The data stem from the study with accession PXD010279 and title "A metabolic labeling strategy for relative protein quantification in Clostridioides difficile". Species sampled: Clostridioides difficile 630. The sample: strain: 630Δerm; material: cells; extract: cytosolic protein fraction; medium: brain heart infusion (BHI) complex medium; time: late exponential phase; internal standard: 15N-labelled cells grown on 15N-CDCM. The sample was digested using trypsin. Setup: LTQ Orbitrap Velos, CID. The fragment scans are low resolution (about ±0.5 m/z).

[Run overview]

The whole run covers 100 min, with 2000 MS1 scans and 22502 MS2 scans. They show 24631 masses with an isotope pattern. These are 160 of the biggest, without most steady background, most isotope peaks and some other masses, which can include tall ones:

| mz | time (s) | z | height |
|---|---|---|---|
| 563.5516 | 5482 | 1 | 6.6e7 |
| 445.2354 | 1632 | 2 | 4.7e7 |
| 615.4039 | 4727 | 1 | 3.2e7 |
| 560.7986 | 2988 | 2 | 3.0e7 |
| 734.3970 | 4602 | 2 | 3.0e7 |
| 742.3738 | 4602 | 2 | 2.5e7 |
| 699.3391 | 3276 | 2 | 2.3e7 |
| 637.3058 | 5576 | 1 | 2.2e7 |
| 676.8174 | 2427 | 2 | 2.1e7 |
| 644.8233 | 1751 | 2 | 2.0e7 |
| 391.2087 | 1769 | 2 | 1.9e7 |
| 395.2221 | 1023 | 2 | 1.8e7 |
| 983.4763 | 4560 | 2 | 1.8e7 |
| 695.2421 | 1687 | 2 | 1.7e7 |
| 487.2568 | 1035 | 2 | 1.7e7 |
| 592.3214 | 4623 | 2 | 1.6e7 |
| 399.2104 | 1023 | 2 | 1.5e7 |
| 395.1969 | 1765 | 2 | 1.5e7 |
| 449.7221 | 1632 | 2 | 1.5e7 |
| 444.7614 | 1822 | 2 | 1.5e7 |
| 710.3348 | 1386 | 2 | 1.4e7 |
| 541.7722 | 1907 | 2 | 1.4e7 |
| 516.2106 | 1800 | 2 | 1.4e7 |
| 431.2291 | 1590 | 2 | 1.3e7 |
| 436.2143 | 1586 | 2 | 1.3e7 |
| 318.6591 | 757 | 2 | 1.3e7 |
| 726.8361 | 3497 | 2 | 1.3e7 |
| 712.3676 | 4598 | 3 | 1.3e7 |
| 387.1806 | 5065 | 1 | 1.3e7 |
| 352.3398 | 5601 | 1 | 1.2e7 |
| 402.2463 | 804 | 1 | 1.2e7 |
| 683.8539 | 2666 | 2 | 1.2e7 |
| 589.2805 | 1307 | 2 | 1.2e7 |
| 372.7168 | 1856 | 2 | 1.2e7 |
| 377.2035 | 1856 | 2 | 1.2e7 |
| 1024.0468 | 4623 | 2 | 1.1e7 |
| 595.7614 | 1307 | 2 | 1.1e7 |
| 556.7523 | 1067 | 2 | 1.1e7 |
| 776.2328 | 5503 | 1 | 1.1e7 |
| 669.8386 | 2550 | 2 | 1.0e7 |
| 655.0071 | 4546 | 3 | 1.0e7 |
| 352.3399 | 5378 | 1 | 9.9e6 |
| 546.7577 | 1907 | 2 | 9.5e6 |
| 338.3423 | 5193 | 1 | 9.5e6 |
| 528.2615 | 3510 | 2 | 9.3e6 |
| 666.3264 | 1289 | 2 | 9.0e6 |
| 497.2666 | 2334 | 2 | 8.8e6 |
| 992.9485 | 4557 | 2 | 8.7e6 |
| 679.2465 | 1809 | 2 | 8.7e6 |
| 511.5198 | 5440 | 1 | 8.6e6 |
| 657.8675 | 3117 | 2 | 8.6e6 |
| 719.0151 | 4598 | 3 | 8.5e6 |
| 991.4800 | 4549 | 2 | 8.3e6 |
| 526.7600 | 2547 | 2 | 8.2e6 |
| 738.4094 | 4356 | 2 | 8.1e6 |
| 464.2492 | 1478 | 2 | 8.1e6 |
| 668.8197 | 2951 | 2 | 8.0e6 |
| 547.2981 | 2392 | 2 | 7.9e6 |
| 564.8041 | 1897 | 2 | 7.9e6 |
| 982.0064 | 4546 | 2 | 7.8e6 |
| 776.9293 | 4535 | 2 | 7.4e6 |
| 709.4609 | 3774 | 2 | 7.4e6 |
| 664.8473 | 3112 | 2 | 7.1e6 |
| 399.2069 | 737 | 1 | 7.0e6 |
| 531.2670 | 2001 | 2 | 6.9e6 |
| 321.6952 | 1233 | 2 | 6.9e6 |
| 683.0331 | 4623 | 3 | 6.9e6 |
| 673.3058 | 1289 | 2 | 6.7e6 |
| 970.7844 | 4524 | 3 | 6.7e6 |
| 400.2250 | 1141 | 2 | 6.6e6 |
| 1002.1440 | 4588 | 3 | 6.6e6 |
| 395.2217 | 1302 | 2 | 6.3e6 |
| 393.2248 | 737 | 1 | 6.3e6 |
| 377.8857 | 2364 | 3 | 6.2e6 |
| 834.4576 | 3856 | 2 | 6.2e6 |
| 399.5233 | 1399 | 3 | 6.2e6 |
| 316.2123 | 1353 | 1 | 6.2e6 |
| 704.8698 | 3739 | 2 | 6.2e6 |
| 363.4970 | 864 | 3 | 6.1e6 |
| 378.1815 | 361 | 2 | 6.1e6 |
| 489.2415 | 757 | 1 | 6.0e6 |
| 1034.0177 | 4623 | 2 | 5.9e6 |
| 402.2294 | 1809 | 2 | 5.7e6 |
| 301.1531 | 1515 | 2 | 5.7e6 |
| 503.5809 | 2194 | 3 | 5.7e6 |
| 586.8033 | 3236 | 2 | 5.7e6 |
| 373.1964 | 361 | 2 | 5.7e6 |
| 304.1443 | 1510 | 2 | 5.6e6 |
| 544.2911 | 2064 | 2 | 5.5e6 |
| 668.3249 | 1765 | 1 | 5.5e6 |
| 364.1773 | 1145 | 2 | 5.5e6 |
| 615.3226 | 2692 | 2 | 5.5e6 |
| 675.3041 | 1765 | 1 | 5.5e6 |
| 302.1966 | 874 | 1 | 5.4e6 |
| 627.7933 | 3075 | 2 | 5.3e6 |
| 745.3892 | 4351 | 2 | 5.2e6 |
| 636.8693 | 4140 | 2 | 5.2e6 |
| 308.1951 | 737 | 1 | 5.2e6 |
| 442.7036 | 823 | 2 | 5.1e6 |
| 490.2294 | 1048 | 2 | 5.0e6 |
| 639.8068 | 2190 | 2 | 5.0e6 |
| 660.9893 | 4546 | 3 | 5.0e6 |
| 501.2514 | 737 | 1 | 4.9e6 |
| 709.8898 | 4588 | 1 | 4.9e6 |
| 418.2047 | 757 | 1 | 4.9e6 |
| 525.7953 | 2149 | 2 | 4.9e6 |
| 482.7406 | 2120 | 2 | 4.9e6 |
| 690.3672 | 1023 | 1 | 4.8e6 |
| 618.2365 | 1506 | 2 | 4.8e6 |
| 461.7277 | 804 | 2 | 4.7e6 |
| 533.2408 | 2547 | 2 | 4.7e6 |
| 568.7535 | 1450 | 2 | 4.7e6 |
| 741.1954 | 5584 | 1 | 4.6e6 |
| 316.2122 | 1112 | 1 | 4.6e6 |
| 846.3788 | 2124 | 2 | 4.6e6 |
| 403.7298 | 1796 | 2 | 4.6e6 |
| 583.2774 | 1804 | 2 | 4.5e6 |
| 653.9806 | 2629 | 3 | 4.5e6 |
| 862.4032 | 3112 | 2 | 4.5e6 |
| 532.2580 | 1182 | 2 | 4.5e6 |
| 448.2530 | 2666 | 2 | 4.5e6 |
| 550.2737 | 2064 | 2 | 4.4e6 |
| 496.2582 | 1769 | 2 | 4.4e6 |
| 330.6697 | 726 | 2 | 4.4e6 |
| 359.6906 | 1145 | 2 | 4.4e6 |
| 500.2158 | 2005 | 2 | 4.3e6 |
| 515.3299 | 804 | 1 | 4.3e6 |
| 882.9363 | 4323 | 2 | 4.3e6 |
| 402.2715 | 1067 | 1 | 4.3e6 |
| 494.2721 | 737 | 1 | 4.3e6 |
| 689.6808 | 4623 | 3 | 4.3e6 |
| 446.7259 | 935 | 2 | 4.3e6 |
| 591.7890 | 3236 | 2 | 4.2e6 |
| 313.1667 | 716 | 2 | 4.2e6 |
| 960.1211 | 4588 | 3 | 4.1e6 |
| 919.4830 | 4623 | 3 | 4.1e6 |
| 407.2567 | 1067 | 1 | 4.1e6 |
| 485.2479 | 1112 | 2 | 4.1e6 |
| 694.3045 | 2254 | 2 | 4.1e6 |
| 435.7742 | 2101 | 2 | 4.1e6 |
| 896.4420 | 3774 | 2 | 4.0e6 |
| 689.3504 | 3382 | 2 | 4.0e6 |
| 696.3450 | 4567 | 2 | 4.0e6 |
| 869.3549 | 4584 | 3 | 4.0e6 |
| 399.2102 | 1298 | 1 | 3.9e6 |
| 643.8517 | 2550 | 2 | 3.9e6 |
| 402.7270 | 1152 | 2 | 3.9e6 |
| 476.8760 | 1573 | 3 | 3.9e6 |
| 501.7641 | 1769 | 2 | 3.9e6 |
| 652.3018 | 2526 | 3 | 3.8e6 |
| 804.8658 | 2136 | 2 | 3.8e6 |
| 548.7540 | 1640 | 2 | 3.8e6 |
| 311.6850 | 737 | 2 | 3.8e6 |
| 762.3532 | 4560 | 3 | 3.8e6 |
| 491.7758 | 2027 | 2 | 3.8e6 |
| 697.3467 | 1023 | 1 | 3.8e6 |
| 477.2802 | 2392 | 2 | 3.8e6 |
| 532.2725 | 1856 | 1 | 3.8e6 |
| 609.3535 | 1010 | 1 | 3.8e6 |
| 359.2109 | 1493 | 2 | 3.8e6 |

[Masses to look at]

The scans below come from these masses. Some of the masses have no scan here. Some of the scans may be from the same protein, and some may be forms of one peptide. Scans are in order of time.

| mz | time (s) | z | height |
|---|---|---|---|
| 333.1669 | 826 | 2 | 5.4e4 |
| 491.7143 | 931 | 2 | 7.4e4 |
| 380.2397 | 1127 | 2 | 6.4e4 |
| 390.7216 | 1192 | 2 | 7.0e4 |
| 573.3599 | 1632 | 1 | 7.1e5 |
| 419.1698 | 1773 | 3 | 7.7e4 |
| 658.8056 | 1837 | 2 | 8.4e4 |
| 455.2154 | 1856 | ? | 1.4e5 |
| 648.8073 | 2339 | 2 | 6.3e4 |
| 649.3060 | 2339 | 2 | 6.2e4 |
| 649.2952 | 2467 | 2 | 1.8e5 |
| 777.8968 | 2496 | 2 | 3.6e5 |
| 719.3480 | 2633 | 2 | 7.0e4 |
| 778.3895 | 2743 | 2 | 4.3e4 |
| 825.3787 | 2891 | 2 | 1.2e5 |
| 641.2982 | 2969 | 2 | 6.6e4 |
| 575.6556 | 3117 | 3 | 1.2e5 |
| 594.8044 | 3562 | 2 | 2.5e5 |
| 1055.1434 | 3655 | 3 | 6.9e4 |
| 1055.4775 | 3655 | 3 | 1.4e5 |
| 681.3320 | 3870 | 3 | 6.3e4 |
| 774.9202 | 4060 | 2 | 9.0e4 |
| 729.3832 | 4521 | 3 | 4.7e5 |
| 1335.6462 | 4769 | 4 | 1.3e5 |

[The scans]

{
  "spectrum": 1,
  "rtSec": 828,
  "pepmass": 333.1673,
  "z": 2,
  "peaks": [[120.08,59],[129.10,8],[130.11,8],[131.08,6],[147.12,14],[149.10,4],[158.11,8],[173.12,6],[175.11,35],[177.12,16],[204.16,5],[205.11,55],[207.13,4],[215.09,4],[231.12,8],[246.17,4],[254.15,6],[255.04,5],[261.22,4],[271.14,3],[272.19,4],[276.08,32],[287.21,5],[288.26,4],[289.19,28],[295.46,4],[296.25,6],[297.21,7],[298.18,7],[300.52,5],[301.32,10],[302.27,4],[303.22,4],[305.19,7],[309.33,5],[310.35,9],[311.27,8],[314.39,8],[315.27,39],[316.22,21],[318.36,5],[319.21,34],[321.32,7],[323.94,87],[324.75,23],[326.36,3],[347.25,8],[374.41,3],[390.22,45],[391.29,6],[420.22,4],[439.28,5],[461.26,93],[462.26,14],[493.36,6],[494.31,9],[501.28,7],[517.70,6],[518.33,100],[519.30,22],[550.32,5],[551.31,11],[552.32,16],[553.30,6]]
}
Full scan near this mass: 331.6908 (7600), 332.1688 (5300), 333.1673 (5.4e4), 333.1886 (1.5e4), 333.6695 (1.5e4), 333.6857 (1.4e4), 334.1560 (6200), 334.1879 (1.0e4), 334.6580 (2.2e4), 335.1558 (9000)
Identified fragments:
147.12  y1
319.21  y3
390.22  y4
461.26  y5
518.33  y6
205.11  b2
276.08  b3
347.25  b4
129.10  y1-H2O
177.12  a2
323.94  prec-H2O^2
391.29  y4 13C
462.26  y5 13C
Proposed peptide: FGAAGDK (prob. 0.75); another sequence or form (prob. 0.25)
Source protein: Phosphoribosylamine--glycine ligase (purD, Q18CW4), if the peptide is right

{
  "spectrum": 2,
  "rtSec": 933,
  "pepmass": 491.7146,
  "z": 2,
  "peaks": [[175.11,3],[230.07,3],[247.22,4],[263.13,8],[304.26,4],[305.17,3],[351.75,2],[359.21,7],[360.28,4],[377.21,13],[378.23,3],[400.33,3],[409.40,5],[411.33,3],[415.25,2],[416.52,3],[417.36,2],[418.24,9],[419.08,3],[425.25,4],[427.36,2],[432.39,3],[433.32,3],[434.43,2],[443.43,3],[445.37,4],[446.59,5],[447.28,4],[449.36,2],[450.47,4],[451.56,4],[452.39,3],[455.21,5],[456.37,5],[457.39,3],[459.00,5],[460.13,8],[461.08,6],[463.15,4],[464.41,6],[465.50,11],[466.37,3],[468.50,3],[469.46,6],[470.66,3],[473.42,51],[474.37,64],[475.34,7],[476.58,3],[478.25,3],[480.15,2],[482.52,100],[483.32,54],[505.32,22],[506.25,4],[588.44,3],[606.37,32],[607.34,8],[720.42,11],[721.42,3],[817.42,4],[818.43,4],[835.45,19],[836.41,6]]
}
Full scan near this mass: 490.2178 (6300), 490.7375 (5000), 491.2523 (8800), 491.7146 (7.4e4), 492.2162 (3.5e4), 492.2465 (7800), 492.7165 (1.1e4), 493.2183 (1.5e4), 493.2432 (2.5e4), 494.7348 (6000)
Identified fragments:
175.11  y1
304.26  y2
418.24  y3
505.32  y4
606.37  y5
720.42  y6
835.45  y7
263.13  b2
377.21  b3
478.25  b4
588.44  y5-H2O
817.42  y7-H2O
818.43  y7-NH3
359.21  b3-H2O
482.52  prec-H2O^2
378.23  b3 13C
419.08  y3 13C
506.25  y4 13C
607.34  y5 13C
721.42  y6 13C
836.41  y7 13C
Proposed peptide: FN[Deamidated]NTSNER (prob. 0.99)
Source protein: Amidohydrolase (CD630_27050, Q183D9)

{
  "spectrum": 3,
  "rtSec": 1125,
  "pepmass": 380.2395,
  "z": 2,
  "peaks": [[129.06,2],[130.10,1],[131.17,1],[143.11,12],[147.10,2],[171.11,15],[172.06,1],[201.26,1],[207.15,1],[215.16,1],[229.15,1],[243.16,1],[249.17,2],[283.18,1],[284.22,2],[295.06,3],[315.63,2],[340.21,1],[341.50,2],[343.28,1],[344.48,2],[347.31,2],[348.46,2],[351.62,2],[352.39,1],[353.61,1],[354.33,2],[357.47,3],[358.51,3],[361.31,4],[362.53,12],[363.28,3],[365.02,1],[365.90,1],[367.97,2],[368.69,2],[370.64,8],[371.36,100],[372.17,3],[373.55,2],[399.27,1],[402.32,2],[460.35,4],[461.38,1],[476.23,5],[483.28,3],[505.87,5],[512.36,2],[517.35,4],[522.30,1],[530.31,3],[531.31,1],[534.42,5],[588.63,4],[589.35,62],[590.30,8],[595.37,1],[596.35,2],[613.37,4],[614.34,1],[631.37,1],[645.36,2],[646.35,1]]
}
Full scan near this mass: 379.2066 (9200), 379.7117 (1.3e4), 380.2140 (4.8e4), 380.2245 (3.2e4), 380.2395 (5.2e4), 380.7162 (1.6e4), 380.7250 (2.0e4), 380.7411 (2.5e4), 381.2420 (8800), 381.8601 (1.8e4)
Identified fragments:
147.10  y1
476.23  y4
589.35  y5
171.11  b2
613.37  b6
129.06  y1-H2O
143.11  a2
371.36  prec-H2O^2
590.30  y5 13C
614.34  b6 13C
Proposed peptide: GLLSNKK (prob. 0.80); another sequence or form (prob. 0.20)
Source protein: Uncharacterized protein (KRM00_003248, A0AAN5VNP5), if the peptide is right

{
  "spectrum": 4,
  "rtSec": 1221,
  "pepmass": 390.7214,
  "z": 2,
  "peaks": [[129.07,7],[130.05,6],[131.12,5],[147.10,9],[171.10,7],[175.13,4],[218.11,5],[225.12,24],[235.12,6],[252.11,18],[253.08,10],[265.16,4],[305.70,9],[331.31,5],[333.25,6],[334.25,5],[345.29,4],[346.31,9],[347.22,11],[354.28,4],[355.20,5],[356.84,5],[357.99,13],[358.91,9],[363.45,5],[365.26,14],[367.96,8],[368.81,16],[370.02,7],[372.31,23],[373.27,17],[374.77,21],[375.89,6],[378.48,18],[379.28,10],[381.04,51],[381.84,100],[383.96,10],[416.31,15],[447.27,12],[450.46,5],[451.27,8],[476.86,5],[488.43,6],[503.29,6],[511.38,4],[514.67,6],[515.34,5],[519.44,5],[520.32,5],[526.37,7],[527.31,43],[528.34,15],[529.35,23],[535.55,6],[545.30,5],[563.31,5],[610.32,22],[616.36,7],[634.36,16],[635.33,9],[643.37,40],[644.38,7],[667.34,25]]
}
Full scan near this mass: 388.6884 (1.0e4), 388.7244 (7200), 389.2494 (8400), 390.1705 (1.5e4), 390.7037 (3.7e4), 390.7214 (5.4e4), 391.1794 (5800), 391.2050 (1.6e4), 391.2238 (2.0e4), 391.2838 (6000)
Identified fragments:
147.10  y1
218.11  y2
416.31  y4
529.35  y5
643.37  y6
252.11  b2
365.26  b3
563.31  b5
634.36  b6
129.07  y1-H2O
511.38  y5-H2O
235.12  b2-NH3
347.22  b3-H2O
545.30  b5-H2O
616.36  b6-H2O
381.84  prec-H2O^2
644.38  y6 13C
Proposed peptide: HNIPTAK (prob. 0.99)
Source protein: Phosphoribosylamine--glycine ligase (purD, Q18CW4)

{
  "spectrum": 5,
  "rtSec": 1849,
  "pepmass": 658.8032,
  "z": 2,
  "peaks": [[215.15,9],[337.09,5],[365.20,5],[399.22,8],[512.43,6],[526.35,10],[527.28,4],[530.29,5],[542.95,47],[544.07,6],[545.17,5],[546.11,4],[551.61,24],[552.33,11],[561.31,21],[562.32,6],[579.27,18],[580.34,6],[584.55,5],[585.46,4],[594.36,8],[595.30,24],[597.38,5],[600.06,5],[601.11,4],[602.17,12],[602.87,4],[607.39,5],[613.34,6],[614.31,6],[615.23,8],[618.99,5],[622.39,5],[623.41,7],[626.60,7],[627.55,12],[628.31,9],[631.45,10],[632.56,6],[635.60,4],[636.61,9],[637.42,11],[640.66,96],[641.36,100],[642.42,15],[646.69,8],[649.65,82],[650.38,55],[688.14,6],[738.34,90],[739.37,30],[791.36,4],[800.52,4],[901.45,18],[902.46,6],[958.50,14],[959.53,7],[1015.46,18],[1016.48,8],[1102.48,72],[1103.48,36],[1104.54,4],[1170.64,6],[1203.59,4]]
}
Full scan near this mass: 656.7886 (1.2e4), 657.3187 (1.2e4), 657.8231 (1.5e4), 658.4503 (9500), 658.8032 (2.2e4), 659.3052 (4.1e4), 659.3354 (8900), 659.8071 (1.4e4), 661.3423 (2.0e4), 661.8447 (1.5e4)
Identified fragments:
526.35  y4
641.36  y5
738.34  y6
901.45  y7
958.50  y8
1015.46  y9
1102.48  y10
1203.59  y11
602.17  y11^2
215.15  b2
579.27  b6
791.36  b8
1170.64  b11
542.95  y10-H2O^2
399.22  b5-NH3
561.31  b6-H2O
649.65  prec-H2O^2
527.28  y4 13C
580.34  b6 13C
642.42  y5 13C
739.37  y6 13C
902.46  y7 13C
959.53  y8 13C
1016.48  y9 13C
1103.48  y10 13C
Proposed peptide: LTSGGYPDSYEK (prob. 0.99)
Source protein: Phosphoribosylamine--glycine ligase (purD, Q18CW4)

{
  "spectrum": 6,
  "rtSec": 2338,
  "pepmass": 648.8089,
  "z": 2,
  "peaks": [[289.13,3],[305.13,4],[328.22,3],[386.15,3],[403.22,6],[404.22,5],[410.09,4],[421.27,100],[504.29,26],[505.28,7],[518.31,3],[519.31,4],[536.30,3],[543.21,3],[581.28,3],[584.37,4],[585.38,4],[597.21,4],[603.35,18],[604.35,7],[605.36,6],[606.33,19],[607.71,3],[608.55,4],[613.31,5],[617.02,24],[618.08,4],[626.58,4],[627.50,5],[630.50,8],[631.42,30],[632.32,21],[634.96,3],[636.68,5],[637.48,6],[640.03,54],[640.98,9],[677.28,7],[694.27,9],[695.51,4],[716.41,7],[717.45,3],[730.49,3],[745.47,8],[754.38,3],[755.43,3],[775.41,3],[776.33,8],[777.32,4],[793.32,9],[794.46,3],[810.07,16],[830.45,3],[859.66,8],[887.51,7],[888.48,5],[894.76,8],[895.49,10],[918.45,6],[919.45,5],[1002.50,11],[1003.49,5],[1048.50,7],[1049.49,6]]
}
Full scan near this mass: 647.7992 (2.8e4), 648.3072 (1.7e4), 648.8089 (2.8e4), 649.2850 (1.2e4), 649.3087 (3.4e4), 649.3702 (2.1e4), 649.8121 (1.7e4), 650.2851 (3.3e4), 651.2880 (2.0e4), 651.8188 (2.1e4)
Identified fragments:
289.13  y3
403.22  y4
504.29  y5
603.35  y6
716.41  y7
830.45  y8
887.51  y9
1002.50  y10
410.09  b3
581.28  b5
694.27  b6
793.32  b7
386.15  y4-NH3
585.38  y6-H2O
677.28  b6-NH3
775.41  b7-H2O
776.33  b7-NH3
1048.50  b10-NH3
640.03  prec-H2O^2
505.28  y5 13C
604.35  y6 13C
717.45  y7 13C
777.32  b7-NH3 13C
794.46  b7 13C
888.48  y9 13C
1003.49  y10 13C
1049.49  b10-NH3 13C
Proposed peptide: M[Oxidation]FDGNLVTNGGR (prob. 0.90)
Source protein: Phosphoribosylamine--glycine ligase (purD, Q18CW4)

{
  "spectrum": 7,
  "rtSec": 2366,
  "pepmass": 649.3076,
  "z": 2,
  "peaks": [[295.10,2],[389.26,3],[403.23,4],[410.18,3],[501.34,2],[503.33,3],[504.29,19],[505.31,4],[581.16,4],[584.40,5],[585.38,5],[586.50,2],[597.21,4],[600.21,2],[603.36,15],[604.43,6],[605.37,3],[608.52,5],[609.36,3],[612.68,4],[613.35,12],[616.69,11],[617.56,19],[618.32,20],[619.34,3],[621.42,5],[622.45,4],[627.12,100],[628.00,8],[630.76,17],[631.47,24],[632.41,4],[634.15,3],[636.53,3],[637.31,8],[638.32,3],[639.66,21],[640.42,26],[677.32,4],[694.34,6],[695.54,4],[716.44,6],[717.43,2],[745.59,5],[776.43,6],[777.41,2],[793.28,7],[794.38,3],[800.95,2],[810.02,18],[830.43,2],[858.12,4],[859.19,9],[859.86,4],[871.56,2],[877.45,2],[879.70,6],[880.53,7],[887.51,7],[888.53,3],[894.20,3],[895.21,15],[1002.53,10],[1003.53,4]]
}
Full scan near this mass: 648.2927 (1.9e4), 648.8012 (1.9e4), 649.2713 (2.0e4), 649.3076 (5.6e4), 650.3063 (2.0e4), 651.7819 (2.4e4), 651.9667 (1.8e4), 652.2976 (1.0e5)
Identified fragments:
403.23  y4
504.29  y5
603.36  y6
716.44  y7
830.43  y8
887.51  y9
1002.53  y10
295.10  b2
410.18  b3
581.16  b5
694.34  b6
677.32  b6-NH3
776.43  b7-NH3
877.45  b8-NH3
639.66  prec-H2O^2
505.31  y5 13C
604.43  y6 13C
717.43  y7 13C
777.41  b7-NH3 13C
888.53  y9 13C
1003.53  y10 13C
Proposed peptide: M[Oxidation]FDGNLVTNGGR as its M+1 isotope (prob. 0.99)
Source protein: Phosphoribosylamine--glycine ligase (purD, Q18CW4)

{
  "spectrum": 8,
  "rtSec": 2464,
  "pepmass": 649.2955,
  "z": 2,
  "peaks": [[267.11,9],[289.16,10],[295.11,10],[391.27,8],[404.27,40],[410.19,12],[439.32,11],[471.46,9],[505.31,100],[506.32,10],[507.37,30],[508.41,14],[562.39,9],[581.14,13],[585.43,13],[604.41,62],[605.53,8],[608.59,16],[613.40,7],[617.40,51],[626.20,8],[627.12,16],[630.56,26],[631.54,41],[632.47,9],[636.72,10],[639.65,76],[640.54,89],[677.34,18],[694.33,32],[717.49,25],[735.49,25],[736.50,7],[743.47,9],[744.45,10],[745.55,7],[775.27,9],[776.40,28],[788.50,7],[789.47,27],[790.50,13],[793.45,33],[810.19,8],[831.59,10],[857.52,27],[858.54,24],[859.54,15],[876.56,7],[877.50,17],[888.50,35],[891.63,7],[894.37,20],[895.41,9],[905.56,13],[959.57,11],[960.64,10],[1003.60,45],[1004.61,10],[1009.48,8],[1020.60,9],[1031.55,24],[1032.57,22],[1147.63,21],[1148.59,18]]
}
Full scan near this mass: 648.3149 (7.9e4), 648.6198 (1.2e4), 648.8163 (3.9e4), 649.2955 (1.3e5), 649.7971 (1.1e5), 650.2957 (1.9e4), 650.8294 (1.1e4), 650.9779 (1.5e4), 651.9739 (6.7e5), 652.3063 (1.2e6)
Against scan 6, the neutral mass is about 0.97 Da heavier. Shared peaks include scan 6's b3, b5, b6, b7 and y3.
Identified fragments:
289.16  y3
404.27  y4
505.31  y5
604.41  y6
717.49  y7
831.59  y8
888.50  y9
1003.60  y10
295.11  b2
410.19  b3
581.14  b5
694.33  b6
793.45  b7
894.37  b8
1009.48  b9
677.34  b6-NH3
776.40  b7-NH3
876.56  b8-H2O
877.50  b8-NH3
267.11  a2
439.32  a4
640.54  prec-H2O^2
506.32  y5 13C
605.53  y6 13C
895.41  b8 13C
1004.61  y10 13C
Proposed peptide: M[Oxidation]FDGNLVTN[Deamidated]GGR (prob. 0.99)
Source protein: Phosphoribosylamine--glycine ligase (purD, Q18CW4)

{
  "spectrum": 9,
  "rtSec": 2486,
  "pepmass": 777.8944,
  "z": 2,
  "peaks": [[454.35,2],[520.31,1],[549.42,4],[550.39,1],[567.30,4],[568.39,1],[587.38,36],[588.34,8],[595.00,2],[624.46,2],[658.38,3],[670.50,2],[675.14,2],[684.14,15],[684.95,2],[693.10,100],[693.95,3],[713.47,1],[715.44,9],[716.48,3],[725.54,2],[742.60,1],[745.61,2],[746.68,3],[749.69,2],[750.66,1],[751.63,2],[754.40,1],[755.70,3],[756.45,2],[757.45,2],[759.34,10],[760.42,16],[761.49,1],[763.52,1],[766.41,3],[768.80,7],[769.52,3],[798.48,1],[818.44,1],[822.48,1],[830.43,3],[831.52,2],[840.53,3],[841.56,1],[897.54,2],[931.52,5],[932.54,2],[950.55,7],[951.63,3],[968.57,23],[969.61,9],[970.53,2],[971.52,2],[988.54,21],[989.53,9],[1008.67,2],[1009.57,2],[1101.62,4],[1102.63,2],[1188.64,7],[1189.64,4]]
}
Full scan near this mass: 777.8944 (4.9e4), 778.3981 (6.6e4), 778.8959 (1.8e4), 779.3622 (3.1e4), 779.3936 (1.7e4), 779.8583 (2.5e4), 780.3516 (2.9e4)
Identified fragments:
587.38  y5
658.38  y6
715.44  y7
830.43  y8
931.52  y9
988.54  y10
1101.62  y11
1188.64  y12
693.10  y14^2
567.30  b6
840.53  b9
968.57  b11
684.14  y14-H2O^2
549.42  b6-H2O
950.55  b11-H2O
550.39  b6-H2O 13C
568.39  b6 13C
588.34  y5 13C
716.48  y7 13C
831.52  y8 13C
841.56  b9 13C
932.54  y9 13C
951.63  b11-H2O 13C
969.61  b11 13C
989.53  y10 13C
1102.63  y11 13C
1189.64  y12 13C
Proposed peptide: GIPVSIGTDGAPSNNR (prob. 0.99)
Source protein: Amidohydrolase (CD630_27050, Q183D9)

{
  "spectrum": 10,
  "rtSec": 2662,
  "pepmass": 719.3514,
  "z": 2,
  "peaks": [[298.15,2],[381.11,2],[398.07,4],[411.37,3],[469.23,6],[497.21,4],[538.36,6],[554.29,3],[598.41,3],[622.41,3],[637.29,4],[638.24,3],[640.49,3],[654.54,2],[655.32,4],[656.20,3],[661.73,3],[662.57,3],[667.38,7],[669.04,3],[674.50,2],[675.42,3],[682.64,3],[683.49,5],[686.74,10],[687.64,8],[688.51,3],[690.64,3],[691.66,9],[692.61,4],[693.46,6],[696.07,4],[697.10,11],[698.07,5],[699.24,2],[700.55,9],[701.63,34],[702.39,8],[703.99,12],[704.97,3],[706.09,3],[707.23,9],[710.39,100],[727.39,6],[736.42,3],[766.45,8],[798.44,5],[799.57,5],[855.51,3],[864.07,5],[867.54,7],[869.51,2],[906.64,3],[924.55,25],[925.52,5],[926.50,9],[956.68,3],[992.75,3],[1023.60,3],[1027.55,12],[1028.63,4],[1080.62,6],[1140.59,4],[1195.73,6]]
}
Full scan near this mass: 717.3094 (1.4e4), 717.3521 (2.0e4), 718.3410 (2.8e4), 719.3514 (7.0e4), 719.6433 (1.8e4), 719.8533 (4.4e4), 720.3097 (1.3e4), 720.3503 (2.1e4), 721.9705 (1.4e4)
Identified fragments:
538.36  y4
667.38  y5
766.45  y6
867.54  y7
924.55  y8
1023.60  y9
1080.62  y10
1195.73  y11
497.21  b5-NH3
554.29  b6-NH3
710.39  prec-H2O^2
925.52  y8 13C
Proposed peptide: QNN[Deamidated]GVGTVEYLDK (prob. 0.90)
Source protein: Amidohydrolase (CD630_27050, Q183D9)

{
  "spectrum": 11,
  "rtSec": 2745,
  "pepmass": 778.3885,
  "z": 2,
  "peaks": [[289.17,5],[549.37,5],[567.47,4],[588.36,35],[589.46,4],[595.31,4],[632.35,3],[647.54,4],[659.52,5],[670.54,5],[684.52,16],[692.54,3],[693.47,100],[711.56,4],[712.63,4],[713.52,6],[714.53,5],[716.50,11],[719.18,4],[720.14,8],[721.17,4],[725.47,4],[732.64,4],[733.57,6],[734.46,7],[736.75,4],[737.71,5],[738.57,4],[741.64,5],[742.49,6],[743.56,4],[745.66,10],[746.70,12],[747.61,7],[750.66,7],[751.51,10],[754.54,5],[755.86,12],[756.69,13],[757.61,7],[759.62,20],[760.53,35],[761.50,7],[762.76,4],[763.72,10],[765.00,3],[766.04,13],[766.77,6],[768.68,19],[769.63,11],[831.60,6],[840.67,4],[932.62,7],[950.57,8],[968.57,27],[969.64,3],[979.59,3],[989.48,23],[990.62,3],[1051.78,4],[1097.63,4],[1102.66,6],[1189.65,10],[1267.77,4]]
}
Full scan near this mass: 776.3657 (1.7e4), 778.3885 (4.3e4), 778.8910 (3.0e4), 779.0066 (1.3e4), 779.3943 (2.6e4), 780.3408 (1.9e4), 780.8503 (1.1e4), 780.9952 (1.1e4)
Against scan 9, this peptide measures about 0.99 Da heavier. Shared peaks include scan 9's b6, b9, b11 and y14^2.
Identified fragments:
289.17  y2
588.36  y5
659.52  y6
716.50  y7
932.62  y9
989.48  y10
1102.66  y11
1189.65  y12
693.47  y14^2
567.47  b6
725.47  b8
840.67  b9
968.57  b11
1267.77  b14
684.52  y14-H2O^2
549.37  b6-H2O
950.57  b11-H2O
589.46  y5 13C
969.64  b11 13C
990.62  y10 13C
Proposed peptide: GIPVSIGTDGAPSN[Deamidated]NR (prob. 0.90); GIPVSIGTDGAPSNN[Deamidated]R (prob. 0.05)
Source protein: Amidohydrolase (CD630_27050, Q183D9)

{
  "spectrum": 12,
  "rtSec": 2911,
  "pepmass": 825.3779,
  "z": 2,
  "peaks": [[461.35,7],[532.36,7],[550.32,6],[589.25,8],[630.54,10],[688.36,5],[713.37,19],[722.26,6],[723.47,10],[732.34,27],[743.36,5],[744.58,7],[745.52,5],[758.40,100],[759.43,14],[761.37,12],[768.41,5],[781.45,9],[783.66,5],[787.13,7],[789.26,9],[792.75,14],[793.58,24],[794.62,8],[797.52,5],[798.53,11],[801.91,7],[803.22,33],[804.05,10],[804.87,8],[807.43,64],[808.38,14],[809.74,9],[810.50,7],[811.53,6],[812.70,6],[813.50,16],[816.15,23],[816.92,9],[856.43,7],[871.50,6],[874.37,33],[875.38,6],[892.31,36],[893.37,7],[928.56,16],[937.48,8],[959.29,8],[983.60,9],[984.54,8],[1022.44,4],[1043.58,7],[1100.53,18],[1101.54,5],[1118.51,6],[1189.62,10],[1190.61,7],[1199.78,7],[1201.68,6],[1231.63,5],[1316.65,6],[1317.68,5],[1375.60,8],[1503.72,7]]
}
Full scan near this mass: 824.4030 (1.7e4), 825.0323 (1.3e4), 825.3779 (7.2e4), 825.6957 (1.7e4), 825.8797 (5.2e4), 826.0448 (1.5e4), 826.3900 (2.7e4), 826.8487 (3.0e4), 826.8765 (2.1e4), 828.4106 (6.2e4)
Identified fragments:
461.35  y3
758.40  y6
871.50  y7
928.56  y8
1043.58  y9
1100.53  y10
1201.68  y11
1316.65  y12
732.34  y13^2
550.32  b5
722.26  b7
892.31  b9
1118.51  b11
1189.62  b12
1375.60  b13
1503.72  b14
723.47  y13-H2O^2
589.25  b6-H2O
761.37  b8-H2O
874.37  b9-H2O
816.15  prec-H2O^2
759.43  y6 13C
875.38  b9-H2O 13C
893.37  b9 13C
1101.54  y10 13C
1190.61  b12 13C
1317.68  y12 13C
Proposed peptide: SVM[Oxidation]DTGDGLPEAWQK (prob. 0.99)
Source protein: Amidohydrolase (CD630_27050, Q183D9)

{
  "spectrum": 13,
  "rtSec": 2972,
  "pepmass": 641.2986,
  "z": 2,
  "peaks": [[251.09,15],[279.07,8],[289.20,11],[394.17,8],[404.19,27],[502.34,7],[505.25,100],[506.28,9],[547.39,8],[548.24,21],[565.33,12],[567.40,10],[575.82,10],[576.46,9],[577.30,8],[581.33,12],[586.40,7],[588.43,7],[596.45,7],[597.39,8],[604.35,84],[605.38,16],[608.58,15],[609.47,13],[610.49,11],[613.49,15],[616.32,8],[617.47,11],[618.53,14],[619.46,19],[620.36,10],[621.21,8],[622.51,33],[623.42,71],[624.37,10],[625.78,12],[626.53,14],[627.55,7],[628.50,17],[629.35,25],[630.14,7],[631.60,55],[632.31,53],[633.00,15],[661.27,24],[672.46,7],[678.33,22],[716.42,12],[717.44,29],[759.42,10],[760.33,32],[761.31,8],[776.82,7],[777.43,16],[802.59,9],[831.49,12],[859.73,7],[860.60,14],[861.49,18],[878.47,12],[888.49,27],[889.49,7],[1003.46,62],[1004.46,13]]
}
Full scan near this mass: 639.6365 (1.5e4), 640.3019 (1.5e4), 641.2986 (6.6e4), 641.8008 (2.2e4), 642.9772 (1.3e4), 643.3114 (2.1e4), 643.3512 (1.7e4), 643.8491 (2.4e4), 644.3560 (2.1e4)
Against scan 8, this peptide measures about 15.99 Da lighter. The peaks in common include that scan's y3, y4, y5, y6, y7, y8, y9 and y10. Moved by the same mass: that scan's b2 to 279.07, b3 to 394.17, b5 to 565.33, b6 to 678.33, b7 to 777.43.
Identified fragments:
289.20  y3
404.19  y4
505.25  y5
604.35  y6
717.44  y7
831.49  y8
888.49  y9
1003.46  y10
502.34  y10^2
575.82  y11^2
279.07  b2
394.17  b3
565.33  b5
678.33  b6
777.43  b7
878.47  b8
586.40  y6-H2O
548.24  b5-NH3
661.27  b6-NH3
759.42  b7-H2O
760.33  b7-NH3
861.49  b8-NH3
251.09  a2
632.31  prec-H2O^2
506.28  y5 13C
605.38  y6 13C
761.31  b7-NH3 13C
889.49  y9 13C
1004.46  y10 13C
Proposed peptide: MFDGNLVTN[Deamidated]GGR (prob. 0.98)
Source protein: Phosphoribosylamine--glycine ligase (purD, Q18CW4)

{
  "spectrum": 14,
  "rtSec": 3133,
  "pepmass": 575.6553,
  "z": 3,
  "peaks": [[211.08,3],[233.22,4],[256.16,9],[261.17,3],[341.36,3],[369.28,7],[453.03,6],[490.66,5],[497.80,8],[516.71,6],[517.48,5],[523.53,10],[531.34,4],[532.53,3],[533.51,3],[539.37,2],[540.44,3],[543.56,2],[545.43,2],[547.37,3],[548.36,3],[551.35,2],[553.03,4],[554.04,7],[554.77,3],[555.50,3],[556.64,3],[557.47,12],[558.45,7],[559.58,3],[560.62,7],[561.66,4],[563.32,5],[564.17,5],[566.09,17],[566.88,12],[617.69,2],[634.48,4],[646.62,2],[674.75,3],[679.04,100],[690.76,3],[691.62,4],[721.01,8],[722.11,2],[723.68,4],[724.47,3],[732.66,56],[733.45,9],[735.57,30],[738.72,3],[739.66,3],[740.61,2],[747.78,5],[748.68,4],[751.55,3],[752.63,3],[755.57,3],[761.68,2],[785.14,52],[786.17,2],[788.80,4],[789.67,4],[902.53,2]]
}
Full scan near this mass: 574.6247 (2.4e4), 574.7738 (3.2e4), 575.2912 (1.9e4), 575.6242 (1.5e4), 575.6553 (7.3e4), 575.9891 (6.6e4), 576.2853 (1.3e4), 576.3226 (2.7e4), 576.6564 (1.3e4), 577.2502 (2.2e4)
Identified fragments:
545.43  y5
566.09  y10^2
679.04  y12^2
735.57  y13^2
785.14  y14^2
256.16  b3
369.28  b4
Proposed peptide: GVVIPENREDAIATLK (prob. 0.95)
Source protein: Phosphoribosylamine--glycine ligase (purD, Q18CW4)

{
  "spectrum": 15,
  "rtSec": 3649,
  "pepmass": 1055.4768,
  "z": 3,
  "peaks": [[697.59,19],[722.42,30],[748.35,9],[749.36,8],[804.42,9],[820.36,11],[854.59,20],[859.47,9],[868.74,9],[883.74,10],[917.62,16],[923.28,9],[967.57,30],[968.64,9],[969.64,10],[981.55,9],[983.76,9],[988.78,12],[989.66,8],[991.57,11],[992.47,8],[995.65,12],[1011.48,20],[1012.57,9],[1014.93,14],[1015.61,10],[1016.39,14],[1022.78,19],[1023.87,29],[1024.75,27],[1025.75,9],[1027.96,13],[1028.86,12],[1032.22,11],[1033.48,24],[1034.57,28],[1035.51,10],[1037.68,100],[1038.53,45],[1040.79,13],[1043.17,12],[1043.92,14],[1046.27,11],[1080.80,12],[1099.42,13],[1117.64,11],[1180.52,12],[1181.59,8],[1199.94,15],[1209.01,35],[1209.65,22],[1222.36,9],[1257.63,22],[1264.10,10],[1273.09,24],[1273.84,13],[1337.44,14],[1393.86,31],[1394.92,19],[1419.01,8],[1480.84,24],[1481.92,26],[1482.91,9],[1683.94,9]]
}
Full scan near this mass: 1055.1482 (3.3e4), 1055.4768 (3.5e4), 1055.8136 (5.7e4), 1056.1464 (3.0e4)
Identified fragments:
804.42  y7
967.57  y8
1080.80  y9
1209.65  y10
1393.86  y12
697.59  y12^2
1480.84  y13
995.65  y18^2
1209.01  y23^2
1337.44  y25^2
1419.01  y26^2
748.35  b6
1016.39  b9
1117.64  b10
1683.94  b16
1222.36  b23-H2O^2
1099.42  b21^2 or b10-H2O
1180.52  b22^2 or y22^2
968.64  y8 13C
1394.92  y12 13C
1481.92  y13 13C
Proposed peptide: VNNYEQGPNTGGM[Oxidation]GTFSPSEIYTEELANK as its M+1 isotope (prob. 0.45); VNNYEQGPN[Deamidated]TGGM[Oxidation]GTFSPSEIYTEELANK (prob. 0.40); another sequence or form (prob. 0.15)
Source protein: Phosphoribosylamine--glycine ligase (purD, Q18CW4)

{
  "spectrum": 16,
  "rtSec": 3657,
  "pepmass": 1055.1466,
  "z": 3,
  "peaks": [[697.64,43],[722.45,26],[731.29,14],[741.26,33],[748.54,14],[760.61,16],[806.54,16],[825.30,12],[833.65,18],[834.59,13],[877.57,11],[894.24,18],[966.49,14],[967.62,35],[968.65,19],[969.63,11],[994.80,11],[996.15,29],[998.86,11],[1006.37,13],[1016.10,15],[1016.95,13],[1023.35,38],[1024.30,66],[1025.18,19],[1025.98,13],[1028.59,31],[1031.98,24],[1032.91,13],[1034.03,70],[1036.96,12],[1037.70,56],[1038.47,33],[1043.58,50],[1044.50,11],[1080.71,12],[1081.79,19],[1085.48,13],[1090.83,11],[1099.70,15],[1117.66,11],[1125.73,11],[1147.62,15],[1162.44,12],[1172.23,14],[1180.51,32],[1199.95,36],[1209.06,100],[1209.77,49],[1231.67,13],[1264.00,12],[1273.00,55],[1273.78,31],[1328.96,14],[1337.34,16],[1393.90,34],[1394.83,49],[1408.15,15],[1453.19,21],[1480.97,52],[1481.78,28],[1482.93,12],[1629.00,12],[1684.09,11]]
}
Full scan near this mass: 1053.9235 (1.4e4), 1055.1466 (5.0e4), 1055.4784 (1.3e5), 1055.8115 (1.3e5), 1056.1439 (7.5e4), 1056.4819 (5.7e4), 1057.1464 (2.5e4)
Identified fragments:
967.62  y8
1080.71  y9
1209.77  y10
1393.90  y12
697.64  y12^2
1480.97  y13
741.26  y13^2
1024.30  y19^2
1273.00  y24^2
1337.34  y25^2
748.54  b6
1117.66  b10
1231.67  b12
833.65  b16-H2O^2
1180.51  y22^2 or b22^2
968.65  y8 13C
1481.78  y13 13C
Proposed peptide: VNNYEQGPNTGGM[Oxidation]GTFSPSEIYTEELANK (prob. 0.90)
Source protein: Phosphoribosylamine--glycine ligase (purD, Q18CW4)

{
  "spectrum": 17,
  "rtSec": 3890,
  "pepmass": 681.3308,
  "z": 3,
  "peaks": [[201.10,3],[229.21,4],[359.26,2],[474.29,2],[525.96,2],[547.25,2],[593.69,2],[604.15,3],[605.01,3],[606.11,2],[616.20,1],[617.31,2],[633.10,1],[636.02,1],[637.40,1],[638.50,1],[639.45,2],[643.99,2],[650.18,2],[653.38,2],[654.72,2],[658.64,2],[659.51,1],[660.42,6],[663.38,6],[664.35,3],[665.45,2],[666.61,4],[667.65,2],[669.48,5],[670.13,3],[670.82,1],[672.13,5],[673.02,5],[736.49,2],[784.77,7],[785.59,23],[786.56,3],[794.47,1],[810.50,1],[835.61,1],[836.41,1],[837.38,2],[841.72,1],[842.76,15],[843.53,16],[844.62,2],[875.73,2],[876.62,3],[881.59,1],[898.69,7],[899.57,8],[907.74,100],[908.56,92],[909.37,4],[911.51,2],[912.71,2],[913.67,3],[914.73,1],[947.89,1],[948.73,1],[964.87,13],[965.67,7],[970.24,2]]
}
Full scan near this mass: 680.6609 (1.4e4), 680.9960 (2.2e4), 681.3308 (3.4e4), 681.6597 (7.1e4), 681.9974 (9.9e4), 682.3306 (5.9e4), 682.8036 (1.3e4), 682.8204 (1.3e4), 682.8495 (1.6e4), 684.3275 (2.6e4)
Identified fragments: no assignments
Proposed peptide: unidentified

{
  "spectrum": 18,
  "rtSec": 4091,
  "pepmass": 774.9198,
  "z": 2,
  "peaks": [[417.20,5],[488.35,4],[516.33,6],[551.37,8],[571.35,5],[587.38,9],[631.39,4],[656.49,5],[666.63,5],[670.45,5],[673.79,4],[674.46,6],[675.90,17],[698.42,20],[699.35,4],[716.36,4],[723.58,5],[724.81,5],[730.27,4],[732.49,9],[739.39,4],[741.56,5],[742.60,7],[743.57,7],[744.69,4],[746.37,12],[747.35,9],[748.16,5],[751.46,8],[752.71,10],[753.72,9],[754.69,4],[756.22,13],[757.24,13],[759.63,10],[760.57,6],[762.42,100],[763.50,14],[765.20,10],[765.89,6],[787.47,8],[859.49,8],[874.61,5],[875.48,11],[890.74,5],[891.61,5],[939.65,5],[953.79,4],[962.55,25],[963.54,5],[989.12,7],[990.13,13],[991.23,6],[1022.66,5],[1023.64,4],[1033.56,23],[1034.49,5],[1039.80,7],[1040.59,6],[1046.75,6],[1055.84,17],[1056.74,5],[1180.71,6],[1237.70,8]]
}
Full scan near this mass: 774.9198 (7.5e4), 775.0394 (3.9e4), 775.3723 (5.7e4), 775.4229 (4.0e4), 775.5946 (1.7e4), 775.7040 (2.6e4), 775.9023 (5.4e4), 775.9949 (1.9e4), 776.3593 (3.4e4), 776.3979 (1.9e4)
Identified fragments:
762.42  y6
875.48  y7
962.55  y8
1033.56  y9
1180.71  y10
1237.70  y11
675.90  y12^2
516.33  b5
587.38  b6
674.46  b7
787.47  b8
656.49  b7-H2O
488.35  a5
763.50  y6 13C
963.54  y8 13C
1034.49  y9 13C
Proposed peptide: VVLGFASIPEM[Oxidation]LEK (prob. 0.99)
Source protein: Amidohydrolase (CD630_27050, Q183D9)

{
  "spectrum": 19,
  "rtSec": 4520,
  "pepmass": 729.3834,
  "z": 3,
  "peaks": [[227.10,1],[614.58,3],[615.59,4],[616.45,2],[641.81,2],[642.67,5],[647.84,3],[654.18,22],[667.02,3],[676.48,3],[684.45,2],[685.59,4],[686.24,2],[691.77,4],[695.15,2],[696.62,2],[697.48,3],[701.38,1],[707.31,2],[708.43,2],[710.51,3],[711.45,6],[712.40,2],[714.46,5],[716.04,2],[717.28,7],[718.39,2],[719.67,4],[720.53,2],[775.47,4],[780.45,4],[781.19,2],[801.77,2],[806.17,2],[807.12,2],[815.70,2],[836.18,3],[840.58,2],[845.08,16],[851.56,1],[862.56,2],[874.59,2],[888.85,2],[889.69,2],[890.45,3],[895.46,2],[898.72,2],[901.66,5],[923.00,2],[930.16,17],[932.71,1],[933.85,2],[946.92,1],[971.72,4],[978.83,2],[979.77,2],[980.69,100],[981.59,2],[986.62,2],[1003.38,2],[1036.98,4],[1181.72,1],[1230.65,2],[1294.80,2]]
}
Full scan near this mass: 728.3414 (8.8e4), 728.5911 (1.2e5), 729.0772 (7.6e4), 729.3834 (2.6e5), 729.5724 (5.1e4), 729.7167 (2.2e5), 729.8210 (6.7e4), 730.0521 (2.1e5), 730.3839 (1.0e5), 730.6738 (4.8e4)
Identified fragments:
676.48  y6
775.47  y7
874.59  y8
667.02  y12^2
780.45  y14^2
845.08  y15^2
901.66  y16^2
930.16  y17^2
980.69  y18^2
654.18  y18^3
1036.98  y19^2
714.46  y13-H2O^2
647.84  b12-H2O^2
697.48  b13-H2O^2
Proposed peptide: IITGLENLDDDIVVFHSGTK (prob. 0.99)
Source protein: Phosphoribosylamine--glycine ligase (purD, Q18CW4)

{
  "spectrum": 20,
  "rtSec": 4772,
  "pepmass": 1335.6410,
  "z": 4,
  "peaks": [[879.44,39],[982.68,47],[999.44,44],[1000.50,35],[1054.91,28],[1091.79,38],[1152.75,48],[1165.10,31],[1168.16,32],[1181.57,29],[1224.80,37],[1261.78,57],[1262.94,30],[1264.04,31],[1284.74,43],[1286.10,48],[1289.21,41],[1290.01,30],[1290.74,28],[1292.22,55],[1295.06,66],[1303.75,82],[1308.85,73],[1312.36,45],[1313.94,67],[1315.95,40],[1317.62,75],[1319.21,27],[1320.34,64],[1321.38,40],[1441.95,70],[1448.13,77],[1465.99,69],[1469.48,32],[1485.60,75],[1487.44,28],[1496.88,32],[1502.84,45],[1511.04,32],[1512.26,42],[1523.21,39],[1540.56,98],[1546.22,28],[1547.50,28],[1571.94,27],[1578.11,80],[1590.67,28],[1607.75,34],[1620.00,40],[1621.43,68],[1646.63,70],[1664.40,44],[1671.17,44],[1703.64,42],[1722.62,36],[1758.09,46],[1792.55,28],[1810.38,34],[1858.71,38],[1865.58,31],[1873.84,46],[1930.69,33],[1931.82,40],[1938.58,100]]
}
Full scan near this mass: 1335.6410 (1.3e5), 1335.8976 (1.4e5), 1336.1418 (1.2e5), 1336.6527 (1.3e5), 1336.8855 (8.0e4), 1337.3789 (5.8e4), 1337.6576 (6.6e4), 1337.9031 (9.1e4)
Identified fragments: no assignments
Proposed peptide: no confident match

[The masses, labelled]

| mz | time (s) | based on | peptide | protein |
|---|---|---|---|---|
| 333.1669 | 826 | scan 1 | FGAAGDK (uncertain) | purD, if the peptide is right |
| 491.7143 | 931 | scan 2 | FN[Deamidated]NTSNER | Amidohydrolase (Q183D9) |
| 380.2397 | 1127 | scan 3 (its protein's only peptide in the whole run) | GLLSNKK (uncertain) | Uncharacterized protein (A0AAN5VNP5), if the peptide is right (rests on one peptide) |
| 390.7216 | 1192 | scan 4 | HNIPTAK | purD |
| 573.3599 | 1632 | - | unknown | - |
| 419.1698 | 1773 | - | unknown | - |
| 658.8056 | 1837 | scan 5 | LTSGGYPDSYEK | purD |
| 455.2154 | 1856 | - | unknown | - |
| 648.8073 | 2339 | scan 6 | M[Oxidation]FDGNLVTNGGR | purD |
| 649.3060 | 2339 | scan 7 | M[Oxidation]FDGNLVTNGGR as its M+1 isotope | purD |
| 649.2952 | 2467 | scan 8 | M[Oxidation]FDGNLVTN[Deamidated]GGR | purD |
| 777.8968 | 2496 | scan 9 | GIPVSIGTDGAPSNNR | Amidohydrolase (Q183D9) |
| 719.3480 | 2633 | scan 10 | QNN[Deamidated]GVGTVEYLDK | Amidohydrolase (Q183D9) |
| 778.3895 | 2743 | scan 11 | GIPVSIGTDGAPSN[Deamidated]NR (site uncertain) | Amidohydrolase (Q183D9) |
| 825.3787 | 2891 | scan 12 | SVM[Oxidation]DTGDGLPEAWQK | Amidohydrolase (Q183D9) |
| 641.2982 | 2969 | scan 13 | MFDGNLVTN[Deamidated]GGR | purD |
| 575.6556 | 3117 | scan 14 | GVVIPENREDAIATLK | purD |
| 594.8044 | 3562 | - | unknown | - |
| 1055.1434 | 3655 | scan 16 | VNNYEQGPNTGGM[Oxidation]GTFSPSEIYTEELANK | purD |
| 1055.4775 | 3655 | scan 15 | VNNYEQGPNTGGM[Oxidation]GTFSPSEIYTEELANK as its M+1 isotope (uncertain) | purD |
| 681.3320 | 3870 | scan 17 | unknown | - |
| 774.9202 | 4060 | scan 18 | VVLGFASIPEM[Oxidation]LEK | Amidohydrolase (Q183D9) |
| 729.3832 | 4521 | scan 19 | IITGLENLDDDIVVFHSGTK | purD |
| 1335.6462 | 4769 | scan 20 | unknown | - |

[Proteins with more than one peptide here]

- Scans 2, 9, 10, 11, 12 and 18: 5 peptides of Amidohydrolase (CD630_27050, Q183D9). These scans cover residues 149-163, 179-186, 234-246 and 287-316 of its 454 residues.
- Scans 4, 5, 6, 7, 8, 13, 14, 15, 16 and 19: 6 peptides of Phosphoribosylamine--glycine ligase (purD, Q18CW4). These scans cover residues 113-119, 152-167, 216-244, 333-344 and 347-378 of its 416 residues. Scan 1 may belong here too.